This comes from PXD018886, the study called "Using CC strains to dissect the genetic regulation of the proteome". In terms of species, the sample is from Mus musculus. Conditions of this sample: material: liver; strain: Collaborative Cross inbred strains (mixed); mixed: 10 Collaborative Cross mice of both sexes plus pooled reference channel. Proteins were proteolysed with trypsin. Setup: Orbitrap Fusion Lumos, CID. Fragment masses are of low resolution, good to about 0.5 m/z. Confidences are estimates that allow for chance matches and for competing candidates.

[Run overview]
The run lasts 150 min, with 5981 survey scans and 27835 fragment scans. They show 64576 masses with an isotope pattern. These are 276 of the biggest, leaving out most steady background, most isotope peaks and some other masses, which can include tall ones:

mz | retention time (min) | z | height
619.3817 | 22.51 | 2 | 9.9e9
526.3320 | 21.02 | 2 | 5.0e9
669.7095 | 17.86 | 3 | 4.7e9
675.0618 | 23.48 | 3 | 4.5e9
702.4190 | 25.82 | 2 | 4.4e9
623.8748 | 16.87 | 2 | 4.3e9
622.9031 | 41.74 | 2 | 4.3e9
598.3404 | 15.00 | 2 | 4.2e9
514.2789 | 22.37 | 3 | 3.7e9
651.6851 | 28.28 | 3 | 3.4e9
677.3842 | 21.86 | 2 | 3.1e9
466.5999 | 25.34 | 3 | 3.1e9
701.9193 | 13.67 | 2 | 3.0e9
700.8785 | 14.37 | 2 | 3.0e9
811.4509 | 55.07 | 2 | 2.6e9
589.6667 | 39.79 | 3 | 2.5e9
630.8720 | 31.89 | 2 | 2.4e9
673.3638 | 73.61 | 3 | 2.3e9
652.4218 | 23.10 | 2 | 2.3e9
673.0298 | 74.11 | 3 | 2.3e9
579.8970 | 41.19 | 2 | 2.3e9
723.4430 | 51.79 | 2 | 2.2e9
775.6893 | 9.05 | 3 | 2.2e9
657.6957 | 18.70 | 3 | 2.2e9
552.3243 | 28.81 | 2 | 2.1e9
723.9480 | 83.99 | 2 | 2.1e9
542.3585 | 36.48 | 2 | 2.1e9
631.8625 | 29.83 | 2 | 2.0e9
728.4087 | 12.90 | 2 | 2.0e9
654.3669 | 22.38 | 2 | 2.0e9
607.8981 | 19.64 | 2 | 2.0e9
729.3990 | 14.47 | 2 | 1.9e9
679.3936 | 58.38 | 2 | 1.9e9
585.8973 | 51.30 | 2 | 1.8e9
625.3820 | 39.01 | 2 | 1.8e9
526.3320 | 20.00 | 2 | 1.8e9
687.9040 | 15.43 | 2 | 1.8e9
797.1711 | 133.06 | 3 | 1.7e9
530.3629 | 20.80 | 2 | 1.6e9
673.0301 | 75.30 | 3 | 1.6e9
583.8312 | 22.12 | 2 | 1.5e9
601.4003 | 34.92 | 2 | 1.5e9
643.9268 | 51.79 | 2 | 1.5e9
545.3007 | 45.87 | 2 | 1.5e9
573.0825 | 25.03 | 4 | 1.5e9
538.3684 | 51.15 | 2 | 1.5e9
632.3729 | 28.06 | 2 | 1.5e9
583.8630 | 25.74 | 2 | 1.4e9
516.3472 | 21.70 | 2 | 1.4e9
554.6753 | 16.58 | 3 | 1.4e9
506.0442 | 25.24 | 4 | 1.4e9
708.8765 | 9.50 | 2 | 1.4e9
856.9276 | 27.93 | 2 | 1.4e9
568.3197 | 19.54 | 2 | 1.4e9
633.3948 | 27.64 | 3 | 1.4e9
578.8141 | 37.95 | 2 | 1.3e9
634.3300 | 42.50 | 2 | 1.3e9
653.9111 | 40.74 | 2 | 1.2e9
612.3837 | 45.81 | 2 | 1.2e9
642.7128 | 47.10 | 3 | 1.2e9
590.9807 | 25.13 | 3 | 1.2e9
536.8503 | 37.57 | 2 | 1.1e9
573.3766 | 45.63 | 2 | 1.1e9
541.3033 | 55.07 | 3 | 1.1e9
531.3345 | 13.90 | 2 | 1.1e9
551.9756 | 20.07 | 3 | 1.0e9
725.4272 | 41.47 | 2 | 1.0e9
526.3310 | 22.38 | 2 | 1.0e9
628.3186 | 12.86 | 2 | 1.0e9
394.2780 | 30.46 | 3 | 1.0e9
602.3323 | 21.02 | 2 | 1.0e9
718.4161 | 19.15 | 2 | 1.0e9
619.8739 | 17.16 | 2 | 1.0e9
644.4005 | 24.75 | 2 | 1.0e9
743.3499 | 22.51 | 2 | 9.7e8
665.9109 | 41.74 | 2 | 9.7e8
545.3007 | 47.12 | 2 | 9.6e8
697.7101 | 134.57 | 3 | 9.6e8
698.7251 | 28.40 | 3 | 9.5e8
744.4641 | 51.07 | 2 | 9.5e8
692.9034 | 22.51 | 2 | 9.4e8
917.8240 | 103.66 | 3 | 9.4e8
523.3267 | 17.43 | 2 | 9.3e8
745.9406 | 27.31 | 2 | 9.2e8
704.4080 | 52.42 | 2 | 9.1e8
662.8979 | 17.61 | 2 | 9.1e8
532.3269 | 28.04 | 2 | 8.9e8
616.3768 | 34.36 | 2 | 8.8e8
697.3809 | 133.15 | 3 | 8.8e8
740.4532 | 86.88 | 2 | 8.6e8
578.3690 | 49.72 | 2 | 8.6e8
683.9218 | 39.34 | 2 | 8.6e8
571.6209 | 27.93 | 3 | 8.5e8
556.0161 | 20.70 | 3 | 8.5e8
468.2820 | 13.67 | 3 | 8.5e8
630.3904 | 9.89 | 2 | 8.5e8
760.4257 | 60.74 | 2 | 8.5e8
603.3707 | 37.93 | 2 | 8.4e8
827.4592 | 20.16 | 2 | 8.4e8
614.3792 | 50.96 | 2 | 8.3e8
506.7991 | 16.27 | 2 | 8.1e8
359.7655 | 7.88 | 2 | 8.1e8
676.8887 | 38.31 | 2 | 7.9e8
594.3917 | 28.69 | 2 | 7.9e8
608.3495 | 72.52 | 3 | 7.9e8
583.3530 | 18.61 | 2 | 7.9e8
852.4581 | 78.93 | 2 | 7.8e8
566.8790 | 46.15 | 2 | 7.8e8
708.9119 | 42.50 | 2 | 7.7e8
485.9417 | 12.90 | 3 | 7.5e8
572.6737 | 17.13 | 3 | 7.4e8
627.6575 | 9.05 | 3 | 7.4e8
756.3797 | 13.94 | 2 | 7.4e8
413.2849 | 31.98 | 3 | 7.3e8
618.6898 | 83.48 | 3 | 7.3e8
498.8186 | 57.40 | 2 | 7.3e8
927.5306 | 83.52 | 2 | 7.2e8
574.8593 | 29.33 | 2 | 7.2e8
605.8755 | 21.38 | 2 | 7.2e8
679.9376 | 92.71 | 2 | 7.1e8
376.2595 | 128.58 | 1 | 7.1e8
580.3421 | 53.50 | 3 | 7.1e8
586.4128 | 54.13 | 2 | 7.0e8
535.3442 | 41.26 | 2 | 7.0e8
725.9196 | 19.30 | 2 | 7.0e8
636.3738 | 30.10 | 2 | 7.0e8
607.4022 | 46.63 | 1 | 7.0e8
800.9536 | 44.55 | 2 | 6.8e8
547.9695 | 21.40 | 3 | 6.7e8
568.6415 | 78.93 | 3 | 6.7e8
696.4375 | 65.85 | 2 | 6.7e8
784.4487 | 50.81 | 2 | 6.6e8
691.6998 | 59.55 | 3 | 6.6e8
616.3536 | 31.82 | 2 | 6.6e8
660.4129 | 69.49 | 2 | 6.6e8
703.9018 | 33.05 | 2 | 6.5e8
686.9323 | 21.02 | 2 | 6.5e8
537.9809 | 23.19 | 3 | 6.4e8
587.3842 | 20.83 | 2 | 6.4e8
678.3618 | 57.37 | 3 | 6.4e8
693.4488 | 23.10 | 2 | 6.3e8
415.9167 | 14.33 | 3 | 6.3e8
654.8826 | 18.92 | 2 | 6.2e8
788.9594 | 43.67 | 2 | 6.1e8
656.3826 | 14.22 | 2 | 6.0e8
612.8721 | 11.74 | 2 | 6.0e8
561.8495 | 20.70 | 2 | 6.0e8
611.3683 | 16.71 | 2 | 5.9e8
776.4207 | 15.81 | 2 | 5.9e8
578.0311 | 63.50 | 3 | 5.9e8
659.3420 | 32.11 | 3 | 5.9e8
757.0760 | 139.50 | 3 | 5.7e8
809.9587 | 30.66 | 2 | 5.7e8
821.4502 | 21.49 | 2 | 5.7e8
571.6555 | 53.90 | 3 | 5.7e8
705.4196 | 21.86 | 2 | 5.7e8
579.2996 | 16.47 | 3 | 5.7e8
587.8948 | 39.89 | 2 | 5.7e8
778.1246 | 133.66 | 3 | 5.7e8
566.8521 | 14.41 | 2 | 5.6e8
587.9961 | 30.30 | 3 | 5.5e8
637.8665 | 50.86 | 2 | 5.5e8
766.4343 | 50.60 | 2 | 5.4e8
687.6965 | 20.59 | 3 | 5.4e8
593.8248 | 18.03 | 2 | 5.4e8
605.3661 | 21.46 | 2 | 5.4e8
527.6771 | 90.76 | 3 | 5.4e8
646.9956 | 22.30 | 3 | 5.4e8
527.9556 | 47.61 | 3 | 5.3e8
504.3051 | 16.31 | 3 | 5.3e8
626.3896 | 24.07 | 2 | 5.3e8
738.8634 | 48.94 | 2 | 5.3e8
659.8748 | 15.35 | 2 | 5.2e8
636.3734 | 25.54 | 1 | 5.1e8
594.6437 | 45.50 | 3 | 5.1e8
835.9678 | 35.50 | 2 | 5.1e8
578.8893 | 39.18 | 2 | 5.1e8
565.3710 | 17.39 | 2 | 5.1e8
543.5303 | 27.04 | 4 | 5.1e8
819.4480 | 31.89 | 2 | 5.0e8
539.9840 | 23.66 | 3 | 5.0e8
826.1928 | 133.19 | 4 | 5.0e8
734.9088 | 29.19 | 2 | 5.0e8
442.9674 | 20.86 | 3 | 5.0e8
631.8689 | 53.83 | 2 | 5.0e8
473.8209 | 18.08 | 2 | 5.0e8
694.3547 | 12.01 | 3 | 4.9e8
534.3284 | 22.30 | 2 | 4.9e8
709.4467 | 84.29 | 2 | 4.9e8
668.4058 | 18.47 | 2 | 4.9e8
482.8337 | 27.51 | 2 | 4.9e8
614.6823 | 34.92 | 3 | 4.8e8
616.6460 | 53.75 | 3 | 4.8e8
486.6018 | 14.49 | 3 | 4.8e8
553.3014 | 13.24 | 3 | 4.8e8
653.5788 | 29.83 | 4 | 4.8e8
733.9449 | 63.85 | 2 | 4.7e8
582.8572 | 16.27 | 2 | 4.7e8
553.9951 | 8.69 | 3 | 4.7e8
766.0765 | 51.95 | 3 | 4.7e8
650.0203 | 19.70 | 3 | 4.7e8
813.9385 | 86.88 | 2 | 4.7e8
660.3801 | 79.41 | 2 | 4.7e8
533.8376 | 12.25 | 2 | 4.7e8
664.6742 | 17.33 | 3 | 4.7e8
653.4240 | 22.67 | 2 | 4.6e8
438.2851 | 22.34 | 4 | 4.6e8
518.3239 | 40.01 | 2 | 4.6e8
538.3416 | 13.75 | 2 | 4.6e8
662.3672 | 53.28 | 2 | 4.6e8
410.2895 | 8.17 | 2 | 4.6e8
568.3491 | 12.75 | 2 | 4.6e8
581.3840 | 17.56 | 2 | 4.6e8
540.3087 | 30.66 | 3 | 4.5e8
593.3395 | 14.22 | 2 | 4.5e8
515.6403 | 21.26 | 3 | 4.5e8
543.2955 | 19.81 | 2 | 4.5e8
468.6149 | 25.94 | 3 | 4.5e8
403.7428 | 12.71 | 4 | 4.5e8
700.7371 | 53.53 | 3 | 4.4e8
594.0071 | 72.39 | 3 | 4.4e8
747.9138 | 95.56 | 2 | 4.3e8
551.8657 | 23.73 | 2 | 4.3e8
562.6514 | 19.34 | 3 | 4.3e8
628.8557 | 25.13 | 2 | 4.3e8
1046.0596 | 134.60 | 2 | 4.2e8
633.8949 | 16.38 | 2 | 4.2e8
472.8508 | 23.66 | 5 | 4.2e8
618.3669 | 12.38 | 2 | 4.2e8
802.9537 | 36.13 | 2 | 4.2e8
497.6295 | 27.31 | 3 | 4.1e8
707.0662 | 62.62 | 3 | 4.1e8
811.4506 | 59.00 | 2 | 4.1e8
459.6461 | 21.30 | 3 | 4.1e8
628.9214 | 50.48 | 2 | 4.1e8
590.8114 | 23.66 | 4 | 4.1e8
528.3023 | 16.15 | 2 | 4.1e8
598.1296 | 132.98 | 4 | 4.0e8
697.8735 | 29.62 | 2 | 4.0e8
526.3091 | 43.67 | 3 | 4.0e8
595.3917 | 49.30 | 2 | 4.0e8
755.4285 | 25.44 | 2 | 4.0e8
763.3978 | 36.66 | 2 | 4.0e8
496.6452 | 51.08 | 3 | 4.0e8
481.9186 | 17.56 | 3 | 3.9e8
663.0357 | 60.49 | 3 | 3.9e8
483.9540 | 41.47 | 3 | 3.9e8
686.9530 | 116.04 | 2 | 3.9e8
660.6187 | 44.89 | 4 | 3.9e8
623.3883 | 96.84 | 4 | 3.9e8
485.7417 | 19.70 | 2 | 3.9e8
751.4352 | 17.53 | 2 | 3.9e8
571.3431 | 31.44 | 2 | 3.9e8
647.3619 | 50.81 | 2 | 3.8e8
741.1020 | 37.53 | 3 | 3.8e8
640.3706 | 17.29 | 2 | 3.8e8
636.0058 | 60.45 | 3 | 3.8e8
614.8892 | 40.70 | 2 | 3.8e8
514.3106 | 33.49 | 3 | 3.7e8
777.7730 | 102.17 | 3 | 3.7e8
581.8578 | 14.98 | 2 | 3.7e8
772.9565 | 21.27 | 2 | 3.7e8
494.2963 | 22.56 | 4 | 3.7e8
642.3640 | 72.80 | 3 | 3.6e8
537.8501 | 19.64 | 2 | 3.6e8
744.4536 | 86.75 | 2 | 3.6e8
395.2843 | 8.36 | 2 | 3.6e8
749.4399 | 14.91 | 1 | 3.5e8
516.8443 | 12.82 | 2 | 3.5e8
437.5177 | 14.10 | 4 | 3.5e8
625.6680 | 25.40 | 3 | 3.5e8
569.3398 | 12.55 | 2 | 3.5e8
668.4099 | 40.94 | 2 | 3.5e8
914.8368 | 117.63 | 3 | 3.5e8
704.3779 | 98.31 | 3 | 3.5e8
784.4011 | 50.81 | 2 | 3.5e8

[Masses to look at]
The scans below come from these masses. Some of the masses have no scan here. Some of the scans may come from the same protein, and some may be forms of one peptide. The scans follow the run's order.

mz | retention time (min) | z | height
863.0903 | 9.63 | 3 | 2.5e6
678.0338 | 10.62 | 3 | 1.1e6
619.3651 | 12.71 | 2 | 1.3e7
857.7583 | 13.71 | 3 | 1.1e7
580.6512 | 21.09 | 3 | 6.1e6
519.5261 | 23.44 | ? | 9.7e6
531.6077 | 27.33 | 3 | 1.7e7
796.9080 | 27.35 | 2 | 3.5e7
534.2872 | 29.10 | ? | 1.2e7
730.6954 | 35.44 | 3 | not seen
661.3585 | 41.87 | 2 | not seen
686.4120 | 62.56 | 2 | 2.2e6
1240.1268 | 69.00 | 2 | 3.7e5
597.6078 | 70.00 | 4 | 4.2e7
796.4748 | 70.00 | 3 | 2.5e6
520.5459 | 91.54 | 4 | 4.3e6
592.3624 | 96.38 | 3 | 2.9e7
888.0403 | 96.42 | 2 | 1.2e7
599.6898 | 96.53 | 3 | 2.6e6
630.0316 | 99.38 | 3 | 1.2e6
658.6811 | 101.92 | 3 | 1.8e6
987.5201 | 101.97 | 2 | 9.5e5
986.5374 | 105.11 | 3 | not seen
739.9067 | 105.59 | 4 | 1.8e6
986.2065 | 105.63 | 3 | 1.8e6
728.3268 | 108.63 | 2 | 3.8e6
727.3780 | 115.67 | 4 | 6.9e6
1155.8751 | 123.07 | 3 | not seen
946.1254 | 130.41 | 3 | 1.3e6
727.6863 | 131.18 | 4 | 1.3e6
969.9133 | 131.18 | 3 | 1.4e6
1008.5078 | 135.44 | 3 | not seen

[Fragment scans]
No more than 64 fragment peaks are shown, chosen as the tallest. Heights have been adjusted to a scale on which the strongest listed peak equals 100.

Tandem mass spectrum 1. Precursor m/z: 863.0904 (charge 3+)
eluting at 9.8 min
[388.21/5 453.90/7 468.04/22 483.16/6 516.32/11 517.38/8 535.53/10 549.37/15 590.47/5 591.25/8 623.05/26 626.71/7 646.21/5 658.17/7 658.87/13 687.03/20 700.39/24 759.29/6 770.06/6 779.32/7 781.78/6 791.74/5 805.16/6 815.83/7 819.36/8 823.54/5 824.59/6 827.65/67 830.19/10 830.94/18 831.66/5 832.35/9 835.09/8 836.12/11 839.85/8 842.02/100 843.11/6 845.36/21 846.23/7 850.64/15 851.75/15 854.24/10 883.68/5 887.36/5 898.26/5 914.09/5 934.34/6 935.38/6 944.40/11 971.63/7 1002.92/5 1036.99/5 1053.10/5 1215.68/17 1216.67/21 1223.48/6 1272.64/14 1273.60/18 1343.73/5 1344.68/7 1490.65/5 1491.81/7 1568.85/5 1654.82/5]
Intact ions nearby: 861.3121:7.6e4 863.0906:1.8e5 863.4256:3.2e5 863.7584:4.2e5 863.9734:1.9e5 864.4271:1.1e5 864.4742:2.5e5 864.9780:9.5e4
ID: (tmt)-SAQPSPHYM(ox)AGPSSGQIYGPGPR (high, 99%)
Protein: Lipoma-preferred partner homolog (Lpp, Q8BFW7)
Interpreted peaks: 483.16 y_5 | 646.21 y_6 | 759.29 y_7 | 1215.68 y_12 | 1272.64 y_13 | 1343.73 y_14 | 1490.65 y_15 | 827.65 y_16++ | 388.21 b_2 | 516.32 b_3 | 700.39 b_5 | 468.04 b_7++ | 549.37 b_8++ | 623.05 b_9++ | 687.03 b_11++ | 971.63 b_17++ | 1053.10 b_18++ | 770.06 b_13-H2O++ | 842.02 b_15-H2O++ | 1216.67 a_9 | 944.40 y_18++ or y_9

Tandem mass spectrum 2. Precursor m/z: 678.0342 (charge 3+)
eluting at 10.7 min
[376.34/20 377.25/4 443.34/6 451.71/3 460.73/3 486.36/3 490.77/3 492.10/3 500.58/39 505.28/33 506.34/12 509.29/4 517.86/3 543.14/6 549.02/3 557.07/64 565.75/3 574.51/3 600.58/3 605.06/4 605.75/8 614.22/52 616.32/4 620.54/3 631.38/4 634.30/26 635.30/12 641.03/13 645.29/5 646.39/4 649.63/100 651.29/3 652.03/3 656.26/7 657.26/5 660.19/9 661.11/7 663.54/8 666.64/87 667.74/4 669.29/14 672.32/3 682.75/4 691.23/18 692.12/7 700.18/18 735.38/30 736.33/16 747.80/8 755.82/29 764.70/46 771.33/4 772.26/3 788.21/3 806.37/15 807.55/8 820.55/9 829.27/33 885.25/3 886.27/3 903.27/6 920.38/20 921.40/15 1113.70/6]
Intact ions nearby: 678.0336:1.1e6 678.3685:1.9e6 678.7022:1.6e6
ID: (tmt)-HAAYVNNLNATEEK(tmt) (high, 99%)
Protein: Superoxide dismutase [Mn], mitochondrial (Sod2, P09671)
Interpreted peaks: 376.34 y_1 | 505.28 y_2 | 634.30 y_3 | 735.38 y_4 | 806.37 y_5 | 920.38 y_6 | 460.73 y_6++ | 574.51 y_8++ | 631.38 y_9++ | 509.29 b_3 | 771.33 b_5 | 500.58 b_7++ | 557.07 b_8++ | 614.22 b_9++ | 649.63 b_10++ | 700.18 b_11++ | 764.70 b_12++ | 829.27 b_13++ | 616.32 y_3-H2O | 755.82 b_12-NH3++ or b_12-H2O++ | 377.25 y_1 iso1 | 506.34 y_2 iso1 | 635.30 y_3 iso1 | 736.33 y_4 iso1 | 807.55 y_5 iso1

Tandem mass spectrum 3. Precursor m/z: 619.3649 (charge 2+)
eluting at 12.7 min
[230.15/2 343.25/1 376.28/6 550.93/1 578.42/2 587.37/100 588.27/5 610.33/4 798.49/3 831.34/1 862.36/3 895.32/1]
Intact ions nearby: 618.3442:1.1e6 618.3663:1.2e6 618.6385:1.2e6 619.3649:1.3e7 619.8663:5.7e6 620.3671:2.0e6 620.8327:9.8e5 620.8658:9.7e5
ID: (tmt)-ISM(ox)ADVK(tmt) (low, 55%)
Interpreted peaks: 376.28 y_1 | 343.25 b_1 | 862.36 b_6 | 610.33 precursor-H2O++

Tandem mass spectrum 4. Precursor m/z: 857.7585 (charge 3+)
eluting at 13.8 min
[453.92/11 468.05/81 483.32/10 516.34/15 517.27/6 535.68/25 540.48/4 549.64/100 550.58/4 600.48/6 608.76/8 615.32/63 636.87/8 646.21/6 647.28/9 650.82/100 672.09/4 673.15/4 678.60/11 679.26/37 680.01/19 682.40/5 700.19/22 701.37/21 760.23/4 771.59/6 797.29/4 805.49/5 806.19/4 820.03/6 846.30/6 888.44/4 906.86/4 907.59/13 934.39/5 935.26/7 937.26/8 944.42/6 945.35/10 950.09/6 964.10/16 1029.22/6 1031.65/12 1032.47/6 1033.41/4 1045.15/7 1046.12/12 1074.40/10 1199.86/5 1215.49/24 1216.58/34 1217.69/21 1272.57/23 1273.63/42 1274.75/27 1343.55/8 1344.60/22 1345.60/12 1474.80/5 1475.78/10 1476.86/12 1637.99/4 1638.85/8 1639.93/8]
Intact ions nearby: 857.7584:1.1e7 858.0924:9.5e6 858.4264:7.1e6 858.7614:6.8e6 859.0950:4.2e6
Relative to scan 1, the neutral mass is about 16.00 Da lighter. Recurring here: that scan's b_5, b_7++, b_8++, y_5, y_6, y_12, y_13 and y_14. Shifted by that mass, divided by the ion's charge: scan 1's b_11++ to 679.26, b_18++ to 1045.15, y_15 to 1474.80.
ID: (tmt)-SAQPSPHYMAGPSSGQIYGPGPR (high, 99%)
Protein: Lipoma-preferred partner homolog (Lpp, Q8BFW7)
Interpreted peaks: 483.32 y_5 | 646.21 y_6 | 944.42 y_9 | 1031.65 y_10 | 1215.49 y_12 | 1272.57 y_13 | 636.87 y_13++ | 1343.55 y_14 | 1474.80 y_15 | 516.34 b_3 | 700.19 b_5 | 797.29 b_6 | 934.39 b_7 | 468.05 b_7++ | 549.64 b_8++ | 650.82 b_10++ | 679.26 b_11++ | 906.86 b_16++ | 1045.15 b_18++ | 682.40 b_5-H2O | 805.49 b_14-H2O++ | 517.27 b_3 iso1 | 1032.47 y_10 iso1

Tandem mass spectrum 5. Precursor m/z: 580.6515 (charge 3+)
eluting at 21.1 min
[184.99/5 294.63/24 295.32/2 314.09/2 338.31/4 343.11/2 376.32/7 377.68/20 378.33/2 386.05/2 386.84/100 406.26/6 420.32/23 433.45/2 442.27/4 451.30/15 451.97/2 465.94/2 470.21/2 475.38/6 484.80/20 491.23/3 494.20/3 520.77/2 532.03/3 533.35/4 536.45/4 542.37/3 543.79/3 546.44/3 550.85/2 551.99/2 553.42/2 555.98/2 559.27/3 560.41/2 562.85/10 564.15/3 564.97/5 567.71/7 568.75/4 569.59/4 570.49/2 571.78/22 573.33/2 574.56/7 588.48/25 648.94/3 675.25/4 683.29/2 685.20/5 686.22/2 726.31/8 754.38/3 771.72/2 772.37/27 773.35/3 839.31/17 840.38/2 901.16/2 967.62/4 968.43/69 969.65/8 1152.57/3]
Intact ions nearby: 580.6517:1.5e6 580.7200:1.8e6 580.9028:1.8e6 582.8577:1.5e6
ID: (tmt)-NMPPGIEPSPDK(tmt) (high, 99%)
Protein: Catalase (Cat, P24270)
Interpreted peaks: 376.32 y_1 | 491.23 y_2 | 588.48 y_3 | 294.63 y_3++ | 675.25 y_4 | 338.31 y_4++ | 772.37 y_5 | 386.84 y_5++ | 451.30 y_6++ | 536.45 y_8++ | 475.38 b_2 | 726.31 b_5 | 839.31 b_6 | 420.32 b_6++ | 968.43 b_7 | 484.80 b_7++ | 533.35 b_8++ | 1152.57 b_9 | 754.38 y_5-H2O | 773.35 y_5 iso1 | 840.38 b_6 iso1

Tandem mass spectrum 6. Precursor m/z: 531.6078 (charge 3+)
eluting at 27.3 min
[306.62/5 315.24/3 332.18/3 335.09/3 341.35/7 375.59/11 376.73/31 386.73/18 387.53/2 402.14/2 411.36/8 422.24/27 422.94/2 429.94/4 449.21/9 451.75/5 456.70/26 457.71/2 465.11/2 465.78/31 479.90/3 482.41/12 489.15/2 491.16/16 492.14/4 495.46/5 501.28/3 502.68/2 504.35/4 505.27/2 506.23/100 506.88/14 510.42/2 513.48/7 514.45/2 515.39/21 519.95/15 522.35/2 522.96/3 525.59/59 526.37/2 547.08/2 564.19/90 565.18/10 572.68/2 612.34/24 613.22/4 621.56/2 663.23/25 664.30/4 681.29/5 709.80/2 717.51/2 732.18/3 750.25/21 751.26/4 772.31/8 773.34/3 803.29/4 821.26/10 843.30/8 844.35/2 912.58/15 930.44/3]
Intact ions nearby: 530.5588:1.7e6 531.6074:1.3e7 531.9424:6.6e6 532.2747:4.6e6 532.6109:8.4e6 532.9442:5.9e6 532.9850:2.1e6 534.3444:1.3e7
ID: (tmt)-LLGVC(cam)ASVDNC(cam)R (high, 99%)
Protein: APOBEC1 complementation factor (A1cf, Q5YD48)
Interpreted peaks: 335.09 y_2 | 449.21 y_3 | 564.19 y_4 | 663.23 y_5 | 750.25 y_6 | 375.59 y_6++ | 821.26 y_7 | 491.16 y_8++ | 612.34 b_4 | 772.31 b_5 | 386.73 b_5++ | 422.24 b_6++ | 930.44 b_7 | 465.78 b_7++ | 515.39 b_8++ | 803.29 y_7-H2O | 456.70 b_7-H2O++ | 506.23 b_8-H2O++ | 315.24 a_1 | 525.59 precursor-H2O+++ | 565.18 y_4 iso1 | 613.22 b_4 iso1 | 664.30 y_5 iso1 | 751.26 y_6 iso1 | 773.34 b_5 iso1

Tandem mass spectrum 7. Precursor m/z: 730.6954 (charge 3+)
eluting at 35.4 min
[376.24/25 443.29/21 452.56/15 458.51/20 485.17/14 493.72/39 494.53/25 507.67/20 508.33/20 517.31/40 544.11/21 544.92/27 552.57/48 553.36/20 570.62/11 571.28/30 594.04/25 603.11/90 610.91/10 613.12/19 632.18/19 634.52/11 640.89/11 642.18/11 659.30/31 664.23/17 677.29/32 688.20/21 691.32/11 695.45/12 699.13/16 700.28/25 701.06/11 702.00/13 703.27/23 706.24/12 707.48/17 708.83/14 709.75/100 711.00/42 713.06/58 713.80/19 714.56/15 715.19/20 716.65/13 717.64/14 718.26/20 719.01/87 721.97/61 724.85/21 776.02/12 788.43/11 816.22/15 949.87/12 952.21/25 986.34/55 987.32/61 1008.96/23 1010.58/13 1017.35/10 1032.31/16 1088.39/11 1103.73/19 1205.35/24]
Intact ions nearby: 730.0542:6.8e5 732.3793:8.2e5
ID: (tmt)-PMPFNSEATPTEDGAQLR (high, 99%)
Protein: FAST kinase domain-containing protein 5, mitochondrial (Fastkd5, Q7TMV3)
Interpreted peaks: 659.30 y_6 | 986.34 y_9 | 493.72 y_9++ | 688.20 y_13++ | 816.22 b_5 | 1032.31 b_7 | 603.11 b_9++ | 702.00 b_11++ | 544.11 y_5 or y_10++ | 642.18 y_6-NH3 or b_10-H2O++ | 724.85 precursor-H2O+++

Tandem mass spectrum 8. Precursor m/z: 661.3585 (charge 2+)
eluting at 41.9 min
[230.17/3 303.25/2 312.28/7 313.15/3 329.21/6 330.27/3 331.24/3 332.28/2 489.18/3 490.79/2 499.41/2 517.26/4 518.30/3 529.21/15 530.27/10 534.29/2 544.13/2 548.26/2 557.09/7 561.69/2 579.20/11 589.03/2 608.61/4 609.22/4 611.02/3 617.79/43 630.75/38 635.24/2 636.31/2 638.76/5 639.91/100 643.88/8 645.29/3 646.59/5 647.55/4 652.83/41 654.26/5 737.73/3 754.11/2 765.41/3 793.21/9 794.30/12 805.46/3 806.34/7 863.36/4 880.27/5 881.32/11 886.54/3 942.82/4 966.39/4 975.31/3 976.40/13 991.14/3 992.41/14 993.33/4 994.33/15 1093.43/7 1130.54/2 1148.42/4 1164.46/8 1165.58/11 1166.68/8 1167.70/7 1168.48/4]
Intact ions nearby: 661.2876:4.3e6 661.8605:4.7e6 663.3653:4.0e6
ID: (tmt)-TWFESIPGR (high, 98%)
Protein: Mitochondrial ribonuclease P catalytic subunit (Prorp, Q8JZY4)
Interpreted peaks: 329.21 y_3 | 529.21 y_5 | 805.46 y_7 | 331.24 b_1 | 517.26 b_2 | 793.21 b_4 | 880.27 b_5 | 975.31 b_6-H2O | 303.25 a_1 | 489.18 a_2

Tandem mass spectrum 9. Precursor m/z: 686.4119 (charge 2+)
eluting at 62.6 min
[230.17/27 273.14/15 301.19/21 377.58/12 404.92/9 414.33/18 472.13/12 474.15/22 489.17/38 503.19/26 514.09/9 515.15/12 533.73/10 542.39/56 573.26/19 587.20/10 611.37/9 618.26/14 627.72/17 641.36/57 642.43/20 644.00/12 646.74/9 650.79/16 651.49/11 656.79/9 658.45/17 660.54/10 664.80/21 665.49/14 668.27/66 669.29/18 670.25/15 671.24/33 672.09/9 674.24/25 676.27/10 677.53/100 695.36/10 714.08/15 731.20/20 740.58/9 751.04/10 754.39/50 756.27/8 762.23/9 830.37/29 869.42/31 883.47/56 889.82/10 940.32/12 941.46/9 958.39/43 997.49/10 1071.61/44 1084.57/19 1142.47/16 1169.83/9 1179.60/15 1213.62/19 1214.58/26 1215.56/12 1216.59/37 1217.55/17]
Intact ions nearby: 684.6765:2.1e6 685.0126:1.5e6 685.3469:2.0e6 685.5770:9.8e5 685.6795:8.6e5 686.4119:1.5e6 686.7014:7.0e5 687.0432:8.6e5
ID: (tmt)-ALQVLENSLR (high, 99%)
Protein: Glycine N-acyltransferase-like protein Keg1 (Keg1, Q9DCY0)
Interpreted peaks: 489.17 y_4 | 618.26 y_5 | 731.20 y_6 | 830.37 y_7 | 958.39 y_8 | 1071.61 y_9 | 301.19 b_1 | 414.33 b_2 | 542.39 b_3 | 641.36 b_4 | 754.39 b_5 | 883.47 b_6 | 997.49 b_7 | 1084.57 b_8 | 472.13 y_4-NH3 | 1179.60 b_9-H2O | 273.14 a_1 | 677.53 precursor-H2O++ | 642.43 b_4 iso1

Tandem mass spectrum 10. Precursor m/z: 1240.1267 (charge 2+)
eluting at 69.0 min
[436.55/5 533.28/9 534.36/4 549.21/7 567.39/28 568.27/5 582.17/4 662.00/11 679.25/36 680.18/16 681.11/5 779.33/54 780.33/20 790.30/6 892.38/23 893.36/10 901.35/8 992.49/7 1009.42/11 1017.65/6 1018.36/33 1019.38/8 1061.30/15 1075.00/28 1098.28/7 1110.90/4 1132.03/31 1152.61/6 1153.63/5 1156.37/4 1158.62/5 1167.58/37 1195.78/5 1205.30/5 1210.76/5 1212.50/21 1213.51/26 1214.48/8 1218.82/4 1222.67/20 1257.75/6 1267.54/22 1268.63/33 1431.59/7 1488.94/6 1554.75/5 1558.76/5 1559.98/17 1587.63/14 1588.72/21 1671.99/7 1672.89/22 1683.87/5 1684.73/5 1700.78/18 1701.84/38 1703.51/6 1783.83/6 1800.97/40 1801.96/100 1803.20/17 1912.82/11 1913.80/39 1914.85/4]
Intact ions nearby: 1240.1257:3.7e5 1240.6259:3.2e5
ID: (tmt)-HSLPDLPYDYGALEPHINAQ (high, 99%)
Protein: Superoxide dismutase [Mn], mitochondrial (Sod2, P09671)
Interpreted peaks: 582.17 y_5 | 679.25 y_6 | 992.49 y_9 | 1212.50 y_11 | 1587.63 y_14 | 1700.78 y_15 | 1912.82 y_17 | 567.39 b_3 | 779.33 b_5 | 892.38 b_6 | 1152.61 b_8 | 1267.54 b_9 | 1558.76 b_12 | 1800.97 b_14 | 1018.36 b_16++ | 1075.00 b_17++ | 1132.03 b_18++ | 1167.58 b_19++ | 790.30 y_7-H2O | 549.21 b_3-H2O | 1783.83 b_14-NH3 | 568.27 b_3 iso1 | 680.18 y_6 iso1 | 780.33 b_5 iso1 | 893.36 b_6 iso1 | 1153.63 b_8 iso1

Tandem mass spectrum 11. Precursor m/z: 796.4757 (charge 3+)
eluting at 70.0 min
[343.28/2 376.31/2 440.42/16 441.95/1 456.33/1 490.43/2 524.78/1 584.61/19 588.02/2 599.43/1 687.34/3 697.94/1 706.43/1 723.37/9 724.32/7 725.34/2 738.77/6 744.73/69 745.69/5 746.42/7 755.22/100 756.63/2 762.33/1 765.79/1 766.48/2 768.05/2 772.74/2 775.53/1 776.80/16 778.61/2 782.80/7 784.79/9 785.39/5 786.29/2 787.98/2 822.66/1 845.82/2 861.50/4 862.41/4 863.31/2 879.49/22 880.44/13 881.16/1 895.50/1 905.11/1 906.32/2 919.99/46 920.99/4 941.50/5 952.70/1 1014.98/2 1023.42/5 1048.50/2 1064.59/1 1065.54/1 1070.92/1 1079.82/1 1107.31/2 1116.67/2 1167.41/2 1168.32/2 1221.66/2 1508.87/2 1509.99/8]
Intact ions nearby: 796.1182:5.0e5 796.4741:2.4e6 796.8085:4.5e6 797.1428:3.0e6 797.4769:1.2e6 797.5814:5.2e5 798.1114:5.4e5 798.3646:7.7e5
ID: (tmt)-IIGATNRPDIIDPAILRPGR (fairly high, 85%)
Protein: Transitional endoplasmic reticulum ATPase (Vcp, Q01853)
Interpreted peaks: 782.80 y_7 | 879.49 y_8 | 1023.42 y_19++ | 1508.87 b_12 | 755.22 b_12++ | 687.34 b_17+++ | 738.77 b_19+++ | 440.42 y_8++ or y_12-H2O+++ | 584.61 b_4 or b_9++ | 880.44 y_8 iso1

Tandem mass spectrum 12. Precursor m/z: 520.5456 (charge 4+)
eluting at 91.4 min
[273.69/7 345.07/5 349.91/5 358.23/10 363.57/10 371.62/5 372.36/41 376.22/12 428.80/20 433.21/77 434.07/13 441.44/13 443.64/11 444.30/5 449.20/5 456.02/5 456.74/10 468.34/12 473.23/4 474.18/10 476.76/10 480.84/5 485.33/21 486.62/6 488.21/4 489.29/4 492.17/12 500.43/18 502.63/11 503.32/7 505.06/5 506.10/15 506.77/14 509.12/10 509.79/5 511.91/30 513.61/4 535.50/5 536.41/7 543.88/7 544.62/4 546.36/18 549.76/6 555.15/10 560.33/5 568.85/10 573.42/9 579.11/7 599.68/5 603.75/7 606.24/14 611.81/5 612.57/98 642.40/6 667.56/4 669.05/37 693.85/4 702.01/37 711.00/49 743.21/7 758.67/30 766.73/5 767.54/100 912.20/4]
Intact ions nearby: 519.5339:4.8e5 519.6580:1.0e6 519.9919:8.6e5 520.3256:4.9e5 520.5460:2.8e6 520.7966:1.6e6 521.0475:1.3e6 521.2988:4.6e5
ID: unidentified

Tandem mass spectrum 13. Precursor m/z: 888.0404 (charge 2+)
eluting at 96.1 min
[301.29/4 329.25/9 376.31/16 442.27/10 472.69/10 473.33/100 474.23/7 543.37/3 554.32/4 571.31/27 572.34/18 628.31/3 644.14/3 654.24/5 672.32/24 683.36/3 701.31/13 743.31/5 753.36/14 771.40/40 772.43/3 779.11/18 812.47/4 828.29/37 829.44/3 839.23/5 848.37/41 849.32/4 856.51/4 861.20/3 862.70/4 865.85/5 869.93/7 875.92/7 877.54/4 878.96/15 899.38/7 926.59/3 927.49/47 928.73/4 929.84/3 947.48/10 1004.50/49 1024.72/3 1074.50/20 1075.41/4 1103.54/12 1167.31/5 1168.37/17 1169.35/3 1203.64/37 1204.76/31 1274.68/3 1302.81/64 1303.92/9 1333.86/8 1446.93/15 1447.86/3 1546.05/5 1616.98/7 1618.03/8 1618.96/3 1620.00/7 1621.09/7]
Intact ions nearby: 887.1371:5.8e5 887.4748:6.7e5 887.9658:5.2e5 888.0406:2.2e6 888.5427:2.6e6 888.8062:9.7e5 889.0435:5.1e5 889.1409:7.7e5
ID: (tmt)-VLETVGVFEVPK(tmt) (high, 99%)
Protein: Polymerase delta-interacting protein 2 (Poldip2, Q91VA6)
Interpreted peaks: 376.31 y_1 | 473.33 y_2 | 701.31 y_4 | 848.37 y_5 | 947.48 y_6 | 1004.50 y_7 | 1103.54 y_8 | 1333.86 y_10 | 1446.93 y_11 | 329.25 b_1 | 442.27 b_2 | 571.31 b_3 | 672.32 b_4 | 771.40 b_5 | 828.29 b_6 | 927.49 b_7 | 1074.50 b_8 | 1203.64 b_9 | 1302.81 b_10 | 683.36 y_4-H2O | 654.24 b_4-H2O | 753.36 b_5-H2O | 301.29 a_1 | 743.31 a_5 | 1274.68 a_10 | 878.96 precursor-H2O++ | 772.43 b_5 iso1 | 829.44 b_6 iso1 | 849.32 y_5 iso1 | 1075.41 b_8 iso1 | 1303.92 b_10 iso1 | 1447.86 y_11 iso1

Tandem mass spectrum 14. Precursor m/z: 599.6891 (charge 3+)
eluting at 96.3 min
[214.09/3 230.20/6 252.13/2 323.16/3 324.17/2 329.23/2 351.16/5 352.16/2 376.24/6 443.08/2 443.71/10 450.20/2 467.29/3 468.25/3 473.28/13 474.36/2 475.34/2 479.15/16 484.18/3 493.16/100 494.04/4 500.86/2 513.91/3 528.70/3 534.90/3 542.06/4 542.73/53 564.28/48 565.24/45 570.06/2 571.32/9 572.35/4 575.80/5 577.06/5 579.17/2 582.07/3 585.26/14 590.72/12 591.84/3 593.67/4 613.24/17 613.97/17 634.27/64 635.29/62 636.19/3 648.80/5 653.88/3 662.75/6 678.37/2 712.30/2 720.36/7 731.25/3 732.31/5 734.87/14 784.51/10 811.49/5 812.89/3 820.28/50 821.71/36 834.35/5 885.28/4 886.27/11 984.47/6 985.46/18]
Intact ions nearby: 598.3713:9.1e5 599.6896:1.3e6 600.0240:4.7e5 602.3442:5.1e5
ID: none found

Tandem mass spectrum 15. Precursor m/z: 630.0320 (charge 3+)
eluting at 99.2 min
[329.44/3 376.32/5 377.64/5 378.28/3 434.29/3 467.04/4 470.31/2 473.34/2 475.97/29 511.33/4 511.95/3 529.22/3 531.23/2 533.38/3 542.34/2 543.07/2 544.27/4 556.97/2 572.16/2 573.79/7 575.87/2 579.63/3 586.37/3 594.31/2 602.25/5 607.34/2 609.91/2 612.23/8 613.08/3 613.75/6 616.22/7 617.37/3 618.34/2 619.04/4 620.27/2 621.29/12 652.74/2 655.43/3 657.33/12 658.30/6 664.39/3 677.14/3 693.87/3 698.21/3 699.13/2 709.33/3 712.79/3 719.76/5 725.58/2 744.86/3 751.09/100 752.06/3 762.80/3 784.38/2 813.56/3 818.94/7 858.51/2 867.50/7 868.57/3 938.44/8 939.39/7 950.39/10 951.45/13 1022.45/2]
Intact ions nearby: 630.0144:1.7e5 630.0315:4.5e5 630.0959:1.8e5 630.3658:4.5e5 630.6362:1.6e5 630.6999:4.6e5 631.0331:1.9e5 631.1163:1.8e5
ID: (tmt)-WQLPLAPVFRPTPH (high, 99%)
Protein: Folylpolyglutamate synthase, mitochondrial (Fpgs, P48760)
Interpreted peaks: 607.34 y_5 | 950.39 y_8 | 475.97 y_8++ | 511.33 y_9++ | 544.27 b_2 | 657.33 b_3 | 867.50 b_5 | 938.44 b_6 | 658.30 b_3 iso1 | 868.57 b_5 iso1

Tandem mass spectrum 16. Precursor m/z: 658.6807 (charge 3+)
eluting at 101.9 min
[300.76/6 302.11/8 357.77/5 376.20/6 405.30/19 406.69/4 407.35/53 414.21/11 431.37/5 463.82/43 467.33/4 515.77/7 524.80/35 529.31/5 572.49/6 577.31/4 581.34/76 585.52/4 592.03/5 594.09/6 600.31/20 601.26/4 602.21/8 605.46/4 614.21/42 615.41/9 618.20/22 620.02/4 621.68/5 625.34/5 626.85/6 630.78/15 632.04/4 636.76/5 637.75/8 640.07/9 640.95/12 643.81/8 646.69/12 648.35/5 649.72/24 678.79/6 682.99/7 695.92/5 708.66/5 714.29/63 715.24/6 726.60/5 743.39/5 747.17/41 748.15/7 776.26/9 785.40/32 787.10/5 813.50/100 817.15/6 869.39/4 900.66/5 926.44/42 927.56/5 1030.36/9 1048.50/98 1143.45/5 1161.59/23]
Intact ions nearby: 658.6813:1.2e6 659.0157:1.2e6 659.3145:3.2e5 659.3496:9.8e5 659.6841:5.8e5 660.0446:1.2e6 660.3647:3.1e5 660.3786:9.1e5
ID: (tmt)-AIWNVIN(deam)WENVTER (fairly high, 95%)
Protein: Superoxide dismutase [Mn], mitochondrial (Sod2, P09671)
Interpreted peaks: 405.30 y_3 | 618.20 y_5 | 747.17 y_6 | 467.33 y_7++ | 1048.50 y_8 | 524.80 y_8++ | 1161.59 y_9 | 581.34 y_9++ | 630.78 y_10++ | 414.21 b_2 | 600.31 b_3 | 714.29 b_4 | 813.50 b_5 | 407.35 b_5++ | 926.44 b_6 | 463.82 b_6++ | 614.21 b_8++ | 785.40 b_11++ | 1030.36 y_8-H2O | 776.26 b_11-H2O++ | 715.24 b_4 iso1 | 748.15 y_6 iso1 | 927.56 b_6 iso1

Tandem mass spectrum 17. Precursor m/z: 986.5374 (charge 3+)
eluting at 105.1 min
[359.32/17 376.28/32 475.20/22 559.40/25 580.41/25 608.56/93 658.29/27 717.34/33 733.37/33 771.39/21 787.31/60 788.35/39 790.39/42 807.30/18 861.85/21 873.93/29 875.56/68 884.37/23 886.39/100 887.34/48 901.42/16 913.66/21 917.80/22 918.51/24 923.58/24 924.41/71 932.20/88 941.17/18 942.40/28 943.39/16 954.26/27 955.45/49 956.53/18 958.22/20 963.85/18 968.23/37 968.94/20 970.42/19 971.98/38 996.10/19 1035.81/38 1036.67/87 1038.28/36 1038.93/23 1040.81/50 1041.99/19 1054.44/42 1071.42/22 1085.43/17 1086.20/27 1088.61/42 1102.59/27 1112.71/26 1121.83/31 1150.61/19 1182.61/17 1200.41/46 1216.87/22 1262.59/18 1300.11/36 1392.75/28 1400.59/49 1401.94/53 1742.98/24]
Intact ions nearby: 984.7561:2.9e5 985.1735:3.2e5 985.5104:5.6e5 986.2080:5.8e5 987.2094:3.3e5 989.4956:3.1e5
ID: (tmt)-ETVVEVPQ(deam)VTWEDIGGLEDVK(tmt)R (fairly high, 85%)
Protein: Transitional endoplasmic reticulum ATPase (Vcp, Q01853)
Interpreted peaks: 875.56 y_5 | 1102.59 y_8 | 608.56 y_9++ | 873.93 y_13++ | 923.58 y_14++ | 1036.67 y_16++ | 1086.20 y_17++ | 1150.61 y_18++ | 1200.41 y_19++ | 1300.11 y_21++ | 359.32 b_1 | 559.40 b_3 | 658.29 b_4 | 787.31 b_5 | 886.39 b_6 | 1112.71 b_8 | 1742.98 b_13 | 970.42 y_6-H2O | 788.35 b_5 iso1 | 887.34 b_6 iso1

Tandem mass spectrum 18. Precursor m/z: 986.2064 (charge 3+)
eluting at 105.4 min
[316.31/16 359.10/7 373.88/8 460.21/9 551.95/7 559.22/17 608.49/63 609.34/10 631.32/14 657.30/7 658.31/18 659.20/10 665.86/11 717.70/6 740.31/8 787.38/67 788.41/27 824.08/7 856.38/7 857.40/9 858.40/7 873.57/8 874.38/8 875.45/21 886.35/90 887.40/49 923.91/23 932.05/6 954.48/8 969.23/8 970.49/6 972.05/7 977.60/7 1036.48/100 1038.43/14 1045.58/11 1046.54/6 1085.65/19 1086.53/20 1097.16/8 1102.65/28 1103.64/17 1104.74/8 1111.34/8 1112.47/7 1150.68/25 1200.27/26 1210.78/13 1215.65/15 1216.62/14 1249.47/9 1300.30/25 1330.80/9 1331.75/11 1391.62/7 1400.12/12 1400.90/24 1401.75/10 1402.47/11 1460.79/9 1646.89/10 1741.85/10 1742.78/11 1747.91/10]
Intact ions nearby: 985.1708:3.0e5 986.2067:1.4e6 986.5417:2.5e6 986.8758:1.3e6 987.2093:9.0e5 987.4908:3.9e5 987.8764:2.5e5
Against scan 17, this peptide measures about 0.99 Da lighter. Recurring here: that scan's b_4, b_5, b_6, y_5, y_8, y_9++, y_14++ and y_16++.
ID: (tmt)-ETVVEVPQVTWEDIGGLEDVK(tmt)R (high, 99%)
Protein: Transitional endoplasmic reticulum ATPase (Vcp, Q01853)
Interpreted peaks: 631.32 y_3 | 316.31 y_3++ | 373.88 y_4++ | 875.45 y_5 | 1045.58 y_7 | 1102.65 y_8 | 551.95 y_8++ | 1215.65 y_9 | 608.49 y_9++ | 1330.80 y_10 | 665.86 y_10++ | 923.91 y_14++ | 1036.48 y_16++ | 1085.65 y_17++ | 1249.47 y_20++ | 359.10 b_1 | 460.21 b_2 | 559.22 b_3 | 658.31 b_4 | 787.38 b_5 | 886.35 b_6 | 1741.85 b_13 | 1391.62 b_21++ | 857.40 y_5-H2O | 970.49 y_6-H2O | 740.31 b_11-H2O++ | 1097.16 b_18-H2O++ | 659.20 b_4 iso1 | 788.41 b_5 iso1 | 887.40 b_6 iso1 | 1046.54 y_7 iso1 | 1103.64 y_8 iso1 | 1216.62 y_9 iso1 | 1742.78 b_13 iso1

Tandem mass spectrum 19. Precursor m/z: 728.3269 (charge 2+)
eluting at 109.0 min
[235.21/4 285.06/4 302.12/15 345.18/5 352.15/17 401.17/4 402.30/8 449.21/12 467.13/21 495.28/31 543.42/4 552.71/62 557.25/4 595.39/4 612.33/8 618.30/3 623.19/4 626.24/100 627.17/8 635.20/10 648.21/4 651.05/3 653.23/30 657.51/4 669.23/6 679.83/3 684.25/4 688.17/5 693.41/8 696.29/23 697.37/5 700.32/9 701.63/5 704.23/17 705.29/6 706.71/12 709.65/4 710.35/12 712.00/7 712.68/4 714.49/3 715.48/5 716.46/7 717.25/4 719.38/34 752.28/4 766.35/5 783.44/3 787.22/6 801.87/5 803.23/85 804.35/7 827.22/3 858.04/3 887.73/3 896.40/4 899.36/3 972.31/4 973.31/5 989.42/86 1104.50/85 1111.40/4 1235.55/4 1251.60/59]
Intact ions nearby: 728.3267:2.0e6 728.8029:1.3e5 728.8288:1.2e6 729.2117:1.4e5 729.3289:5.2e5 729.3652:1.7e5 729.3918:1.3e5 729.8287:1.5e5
ID: (tmt)-DPDM(ox)VWDFW (high, 99%)
Protein: Catalase (Cat, P24270)
Interpreted peaks: 352.15 y_2 | 467.13 y_3 | 653.23 y_4 | 752.28 y_5 | 899.36 y_6 | 1111.40 y_8 | 345.18 b_1 | 557.25 b_3 | 704.23 b_4 | 803.23 b_5 | 989.42 b_6 | 1104.50 b_7 | 1251.60 b_8 | 449.21 y_3-H2O | 635.20 y_4-H2O | 719.38 precursor-H2O++ | 705.29 b_4 iso1 | 804.35 b_5 iso1

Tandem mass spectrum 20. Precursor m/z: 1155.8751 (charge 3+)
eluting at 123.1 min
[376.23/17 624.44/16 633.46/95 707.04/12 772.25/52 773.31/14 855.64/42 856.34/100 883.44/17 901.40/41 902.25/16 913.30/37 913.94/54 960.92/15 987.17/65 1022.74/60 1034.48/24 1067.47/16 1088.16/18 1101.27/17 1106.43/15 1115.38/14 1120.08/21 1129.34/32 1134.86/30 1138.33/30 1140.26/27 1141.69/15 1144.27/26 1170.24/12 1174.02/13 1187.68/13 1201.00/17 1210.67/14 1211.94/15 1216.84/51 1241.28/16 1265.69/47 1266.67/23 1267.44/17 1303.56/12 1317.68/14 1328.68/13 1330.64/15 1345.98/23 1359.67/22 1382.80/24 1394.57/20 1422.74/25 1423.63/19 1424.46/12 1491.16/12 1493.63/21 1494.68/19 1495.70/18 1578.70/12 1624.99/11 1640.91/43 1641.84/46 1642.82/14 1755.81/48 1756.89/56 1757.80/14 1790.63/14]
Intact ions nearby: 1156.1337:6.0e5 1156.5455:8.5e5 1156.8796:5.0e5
ID: NPVNYFAEVEQMAFDPSNM(ox)PPGIEPSPDK(tmt) (fairly high, 90%)
Protein: Catalase (Cat, P24270)
Interpreted peaks: 376.23 y_1 | 772.25 y_5 | 901.40 y_6 | 1265.69 y_10 | 633.46 y_10++ | 707.04 y_11++ | 856.34 y_14++ | 913.94 y_15++ | 987.17 y_16++ | 1022.74 y_17++ | 1088.16 y_18++ | 1216.84 y_20++ | 1330.64 y_22++ | 1578.70 y_26++ | 1034.48 b_9 | 1422.74 b_12 | 1493.63 b_13 | 1640.91 b_14 | 1755.81 b_15 | 1101.27 b_19++ | 883.44 y_6-H2O | 1394.57 a_12 or y_11-H2O | 773.31 y_5 iso1 | 902.25 y_6 iso1 | 1266.67 y_10 iso1 | 1423.63 b_12 iso1 | 1494.68 b_13 iso1 | 1641.84 b_14 iso1 | 1756.89 b_15 iso1

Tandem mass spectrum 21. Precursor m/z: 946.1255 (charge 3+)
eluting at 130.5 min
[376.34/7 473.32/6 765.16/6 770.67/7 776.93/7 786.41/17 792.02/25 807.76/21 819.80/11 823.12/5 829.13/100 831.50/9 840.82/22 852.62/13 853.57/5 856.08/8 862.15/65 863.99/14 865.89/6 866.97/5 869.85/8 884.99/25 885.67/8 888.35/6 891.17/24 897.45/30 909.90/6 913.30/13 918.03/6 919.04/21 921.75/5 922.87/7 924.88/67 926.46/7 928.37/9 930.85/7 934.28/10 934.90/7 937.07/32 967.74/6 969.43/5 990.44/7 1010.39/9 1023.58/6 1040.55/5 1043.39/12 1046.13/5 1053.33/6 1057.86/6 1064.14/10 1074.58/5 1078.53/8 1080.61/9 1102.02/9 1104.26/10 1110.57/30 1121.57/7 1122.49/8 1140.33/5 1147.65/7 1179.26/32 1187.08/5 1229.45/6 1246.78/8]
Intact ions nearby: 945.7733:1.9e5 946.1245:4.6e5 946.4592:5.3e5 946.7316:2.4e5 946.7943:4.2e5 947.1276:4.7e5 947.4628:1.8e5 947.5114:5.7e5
ID: (tmt)-DPDM(ox)VWDFWSLRPESLHQVSF (low, 40%)
Protein: Catalase (Cat, P24270), if the peptide is right
Interpreted peaks: 1043.39 y_9 | 924.88 y_15++ | 1246.78 y_20++ | 831.50 y_20+++ | 1104.26 b_7 | 819.80 b_11++ | 897.45 b_12++ | 1010.39 b_14++ | 1110.57 b_16++ | 1179.26 b_17++ | 829.13 b_18+++ | 862.15 b_19+++ | 891.17 b_20+++ | 928.37 y_8-H2O | 937.07 b_13-H2O++ | 786.41 b_17+++ or b_5-NH3 | 1102.02 b_16-NH3++ or b_16-H2O++

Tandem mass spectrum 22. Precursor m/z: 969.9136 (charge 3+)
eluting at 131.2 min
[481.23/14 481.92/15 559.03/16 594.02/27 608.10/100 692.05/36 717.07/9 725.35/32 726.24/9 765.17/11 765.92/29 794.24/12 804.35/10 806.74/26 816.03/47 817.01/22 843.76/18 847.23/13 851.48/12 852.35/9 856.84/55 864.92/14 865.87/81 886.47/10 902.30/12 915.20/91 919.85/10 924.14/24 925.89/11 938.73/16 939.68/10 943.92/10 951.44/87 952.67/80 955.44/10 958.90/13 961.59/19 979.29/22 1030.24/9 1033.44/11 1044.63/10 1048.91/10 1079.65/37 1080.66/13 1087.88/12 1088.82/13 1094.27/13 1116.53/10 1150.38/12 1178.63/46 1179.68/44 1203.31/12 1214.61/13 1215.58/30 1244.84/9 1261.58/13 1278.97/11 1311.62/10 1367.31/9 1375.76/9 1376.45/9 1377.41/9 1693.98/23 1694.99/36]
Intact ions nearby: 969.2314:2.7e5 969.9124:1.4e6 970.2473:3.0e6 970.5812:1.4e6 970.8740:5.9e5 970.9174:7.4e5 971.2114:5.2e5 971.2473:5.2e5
ID: (tmt)-GGIFK(tmt)PGVPAFTVVQPEGPLAVLR (high, 99%)
Protein: Folylpolyglutamate synthase, mitochondrial (Fpgs, P48760)
Interpreted peaks: 725.35 y_7 | 951.44 y_9 | 1079.65 y_10 | 1178.63 y_11 | 1693.98 y_16 | 925.89 y_18++ | 961.59 b_5 | 481.23 b_5++ | 1214.61 b_8 | 608.10 b_8++ | 692.05 b_10++ | 816.03 b_12++ | 865.87 b_13++ | 915.20 b_14++ | 979.29 b_15++ | 1261.58 b_21++ | 1367.31 b_23++ | 1311.62 y_23++ or b_9 | 726.24 y_7 iso1 | 1080.66 y_10 iso1

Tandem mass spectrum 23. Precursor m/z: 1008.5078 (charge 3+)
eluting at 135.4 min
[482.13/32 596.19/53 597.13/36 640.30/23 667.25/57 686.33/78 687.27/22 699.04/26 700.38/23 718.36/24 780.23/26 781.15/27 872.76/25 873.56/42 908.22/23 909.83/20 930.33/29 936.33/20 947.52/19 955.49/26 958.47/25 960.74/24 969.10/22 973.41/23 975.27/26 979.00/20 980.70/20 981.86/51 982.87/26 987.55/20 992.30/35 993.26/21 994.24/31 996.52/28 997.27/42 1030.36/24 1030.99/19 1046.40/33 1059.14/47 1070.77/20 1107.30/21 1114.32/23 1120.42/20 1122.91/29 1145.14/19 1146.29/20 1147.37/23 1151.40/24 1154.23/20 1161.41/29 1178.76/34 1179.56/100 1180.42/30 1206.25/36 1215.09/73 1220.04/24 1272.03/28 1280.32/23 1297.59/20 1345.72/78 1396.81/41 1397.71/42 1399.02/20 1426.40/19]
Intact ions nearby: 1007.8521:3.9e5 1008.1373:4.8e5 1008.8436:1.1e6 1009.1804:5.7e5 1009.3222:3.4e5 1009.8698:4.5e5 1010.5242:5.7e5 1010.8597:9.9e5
ID: (tmt)-LDEVPNLSSLVSNFDQQQLANFC(cam)R (fairly high, 90%)
Protein: Short transient receptor potential channel 4-associated protein (Trpc4ap, Q9JLV2)
Interpreted peaks: 482.13 y_3 | 596.19 y_4 | 667.25 y_5 | 780.23 y_6 | 686.33 b_4 | 1297.59 b_10 | 1396.81 b_11 | 994.24 b_16++ | 1179.56 b_19++ | 1215.09 b_20++ | 687.27 b_4 iso1 | 1397.71 b_11 iso1

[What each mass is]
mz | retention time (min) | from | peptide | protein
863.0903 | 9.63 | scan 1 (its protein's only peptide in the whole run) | (tmt)-SAQPSPHYM(ox)AGPSSGQIYGPGPR | Lpp (rests on one peptide)
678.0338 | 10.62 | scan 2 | (tmt)-HAAYVNNLNATEEK(tmt) | Sod2
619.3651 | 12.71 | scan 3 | (tmt)-ISM(ox)ADVK(tmt) (uncertain) | -
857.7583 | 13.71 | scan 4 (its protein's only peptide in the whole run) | (tmt)-SAQPSPHYMAGPSSGQIYGPGPR | Lpp (rests on one peptide)
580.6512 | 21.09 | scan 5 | (tmt)-NMPPGIEPSPDK(tmt) | Cat
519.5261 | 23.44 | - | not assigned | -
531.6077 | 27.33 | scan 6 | (tmt)-LLGVC(cam)ASVDNC(cam)R | A1cf
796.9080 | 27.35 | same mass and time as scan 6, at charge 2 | (tmt)-LLGVC(cam)ASVDNC(cam)R | A1cf
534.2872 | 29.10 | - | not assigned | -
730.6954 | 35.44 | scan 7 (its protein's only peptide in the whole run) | (tmt)-PMPFNSEATPTEDGAQLR | Fastkd5 (rests on one peptide)
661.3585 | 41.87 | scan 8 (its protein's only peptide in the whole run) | (tmt)-TWFESIPGR | Prorp (rests on one peptide)
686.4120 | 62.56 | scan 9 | (tmt)-ALQVLENSLR | Keg1
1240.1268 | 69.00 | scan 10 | (tmt)-HSLPDLPYDYGALEPHINAQ | Sod2
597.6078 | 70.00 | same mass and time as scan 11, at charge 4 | (tmt)-IIGATNRPDIIDPAILRPGR | Vcp
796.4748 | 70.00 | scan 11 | (tmt)-IIGATNRPDIIDPAILRPGR | Vcp
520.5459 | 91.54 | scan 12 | not assigned | -
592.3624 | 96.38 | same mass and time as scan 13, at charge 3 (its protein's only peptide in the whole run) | (tmt)-VLETVGVFEVPK(tmt) | Poldip2 (rests on one peptide)
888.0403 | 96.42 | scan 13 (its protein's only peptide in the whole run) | (tmt)-VLETVGVFEVPK(tmt) | Poldip2 (rests on one peptide)
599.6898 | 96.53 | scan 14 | not assigned | -
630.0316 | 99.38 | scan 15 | (tmt)-WQLPLAPVFRPTPH | Fpgs
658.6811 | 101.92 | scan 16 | (tmt)-AIWNVIN(deam)WENVTER | Sod2
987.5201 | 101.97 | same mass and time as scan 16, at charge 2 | (tmt)-AIWNVIN(deam)WENVTER | Sod2
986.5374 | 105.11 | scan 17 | (tmt)-ETVVEVPQ(deam)VTWEDIGGLEDVK(tmt)R | Vcp
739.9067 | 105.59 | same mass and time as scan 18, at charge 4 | (tmt)-ETVVEVPQVTWEDIGGLEDVK(tmt)R | Vcp
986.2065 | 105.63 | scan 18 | (tmt)-ETVVEVPQVTWEDIGGLEDVK(tmt)R | Vcp
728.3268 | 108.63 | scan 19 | (tmt)-DPDM(ox)VWDFW | Cat
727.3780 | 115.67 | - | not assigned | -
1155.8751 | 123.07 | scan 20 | NPVNYFAEVEQMAFDPSNM(ox)PPGIEPSPDK(tmt) | Cat
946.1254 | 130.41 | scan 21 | (tmt)-DPDM(ox)VWDFWSLRPESLHQVSF (only a guess) | Cat, if the peptide is right
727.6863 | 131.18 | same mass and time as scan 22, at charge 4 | (tmt)-GGIFK(tmt)PGVPAFTVVQPEGPLAVLR | Fpgs
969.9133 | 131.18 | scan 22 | (tmt)-GGIFK(tmt)PGVPAFTVVQPEGPLAVLR | Fpgs
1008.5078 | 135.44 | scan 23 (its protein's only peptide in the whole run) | (tmt)-LDEVPNLSSLVSNFDQQQLANFC(cam)R | Trpc4ap (rests on one peptide)

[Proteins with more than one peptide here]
- Scans 2, 10 and 16: 3 peptides of Superoxide dismutase [Mn], mitochondrial (Sod2, P09671). These scans cover residues 26-45, 55-68 and 203-216 of its 222 residues.
- Scans 5, 19 and 20: 3 peptides of Catalase (Cat, P24270). These scans cover residues 178-186 and 321-349 of its 527 residues. Scan 21 may belong here too.
- Scans 11, 17 and 18: 2 peptides of Transitional endoplasmic reticulum ATPase (Vcp, Q01853). These scans cover residues 466-487 and 619-638 of its 806 residues.
- Scans 15 and 22: 2 peptides of Folylpolyglutamate synthase, mitochondrial (Fpgs, P48760). These scans cover residues 244-267 and 337-350 of its 587 residues.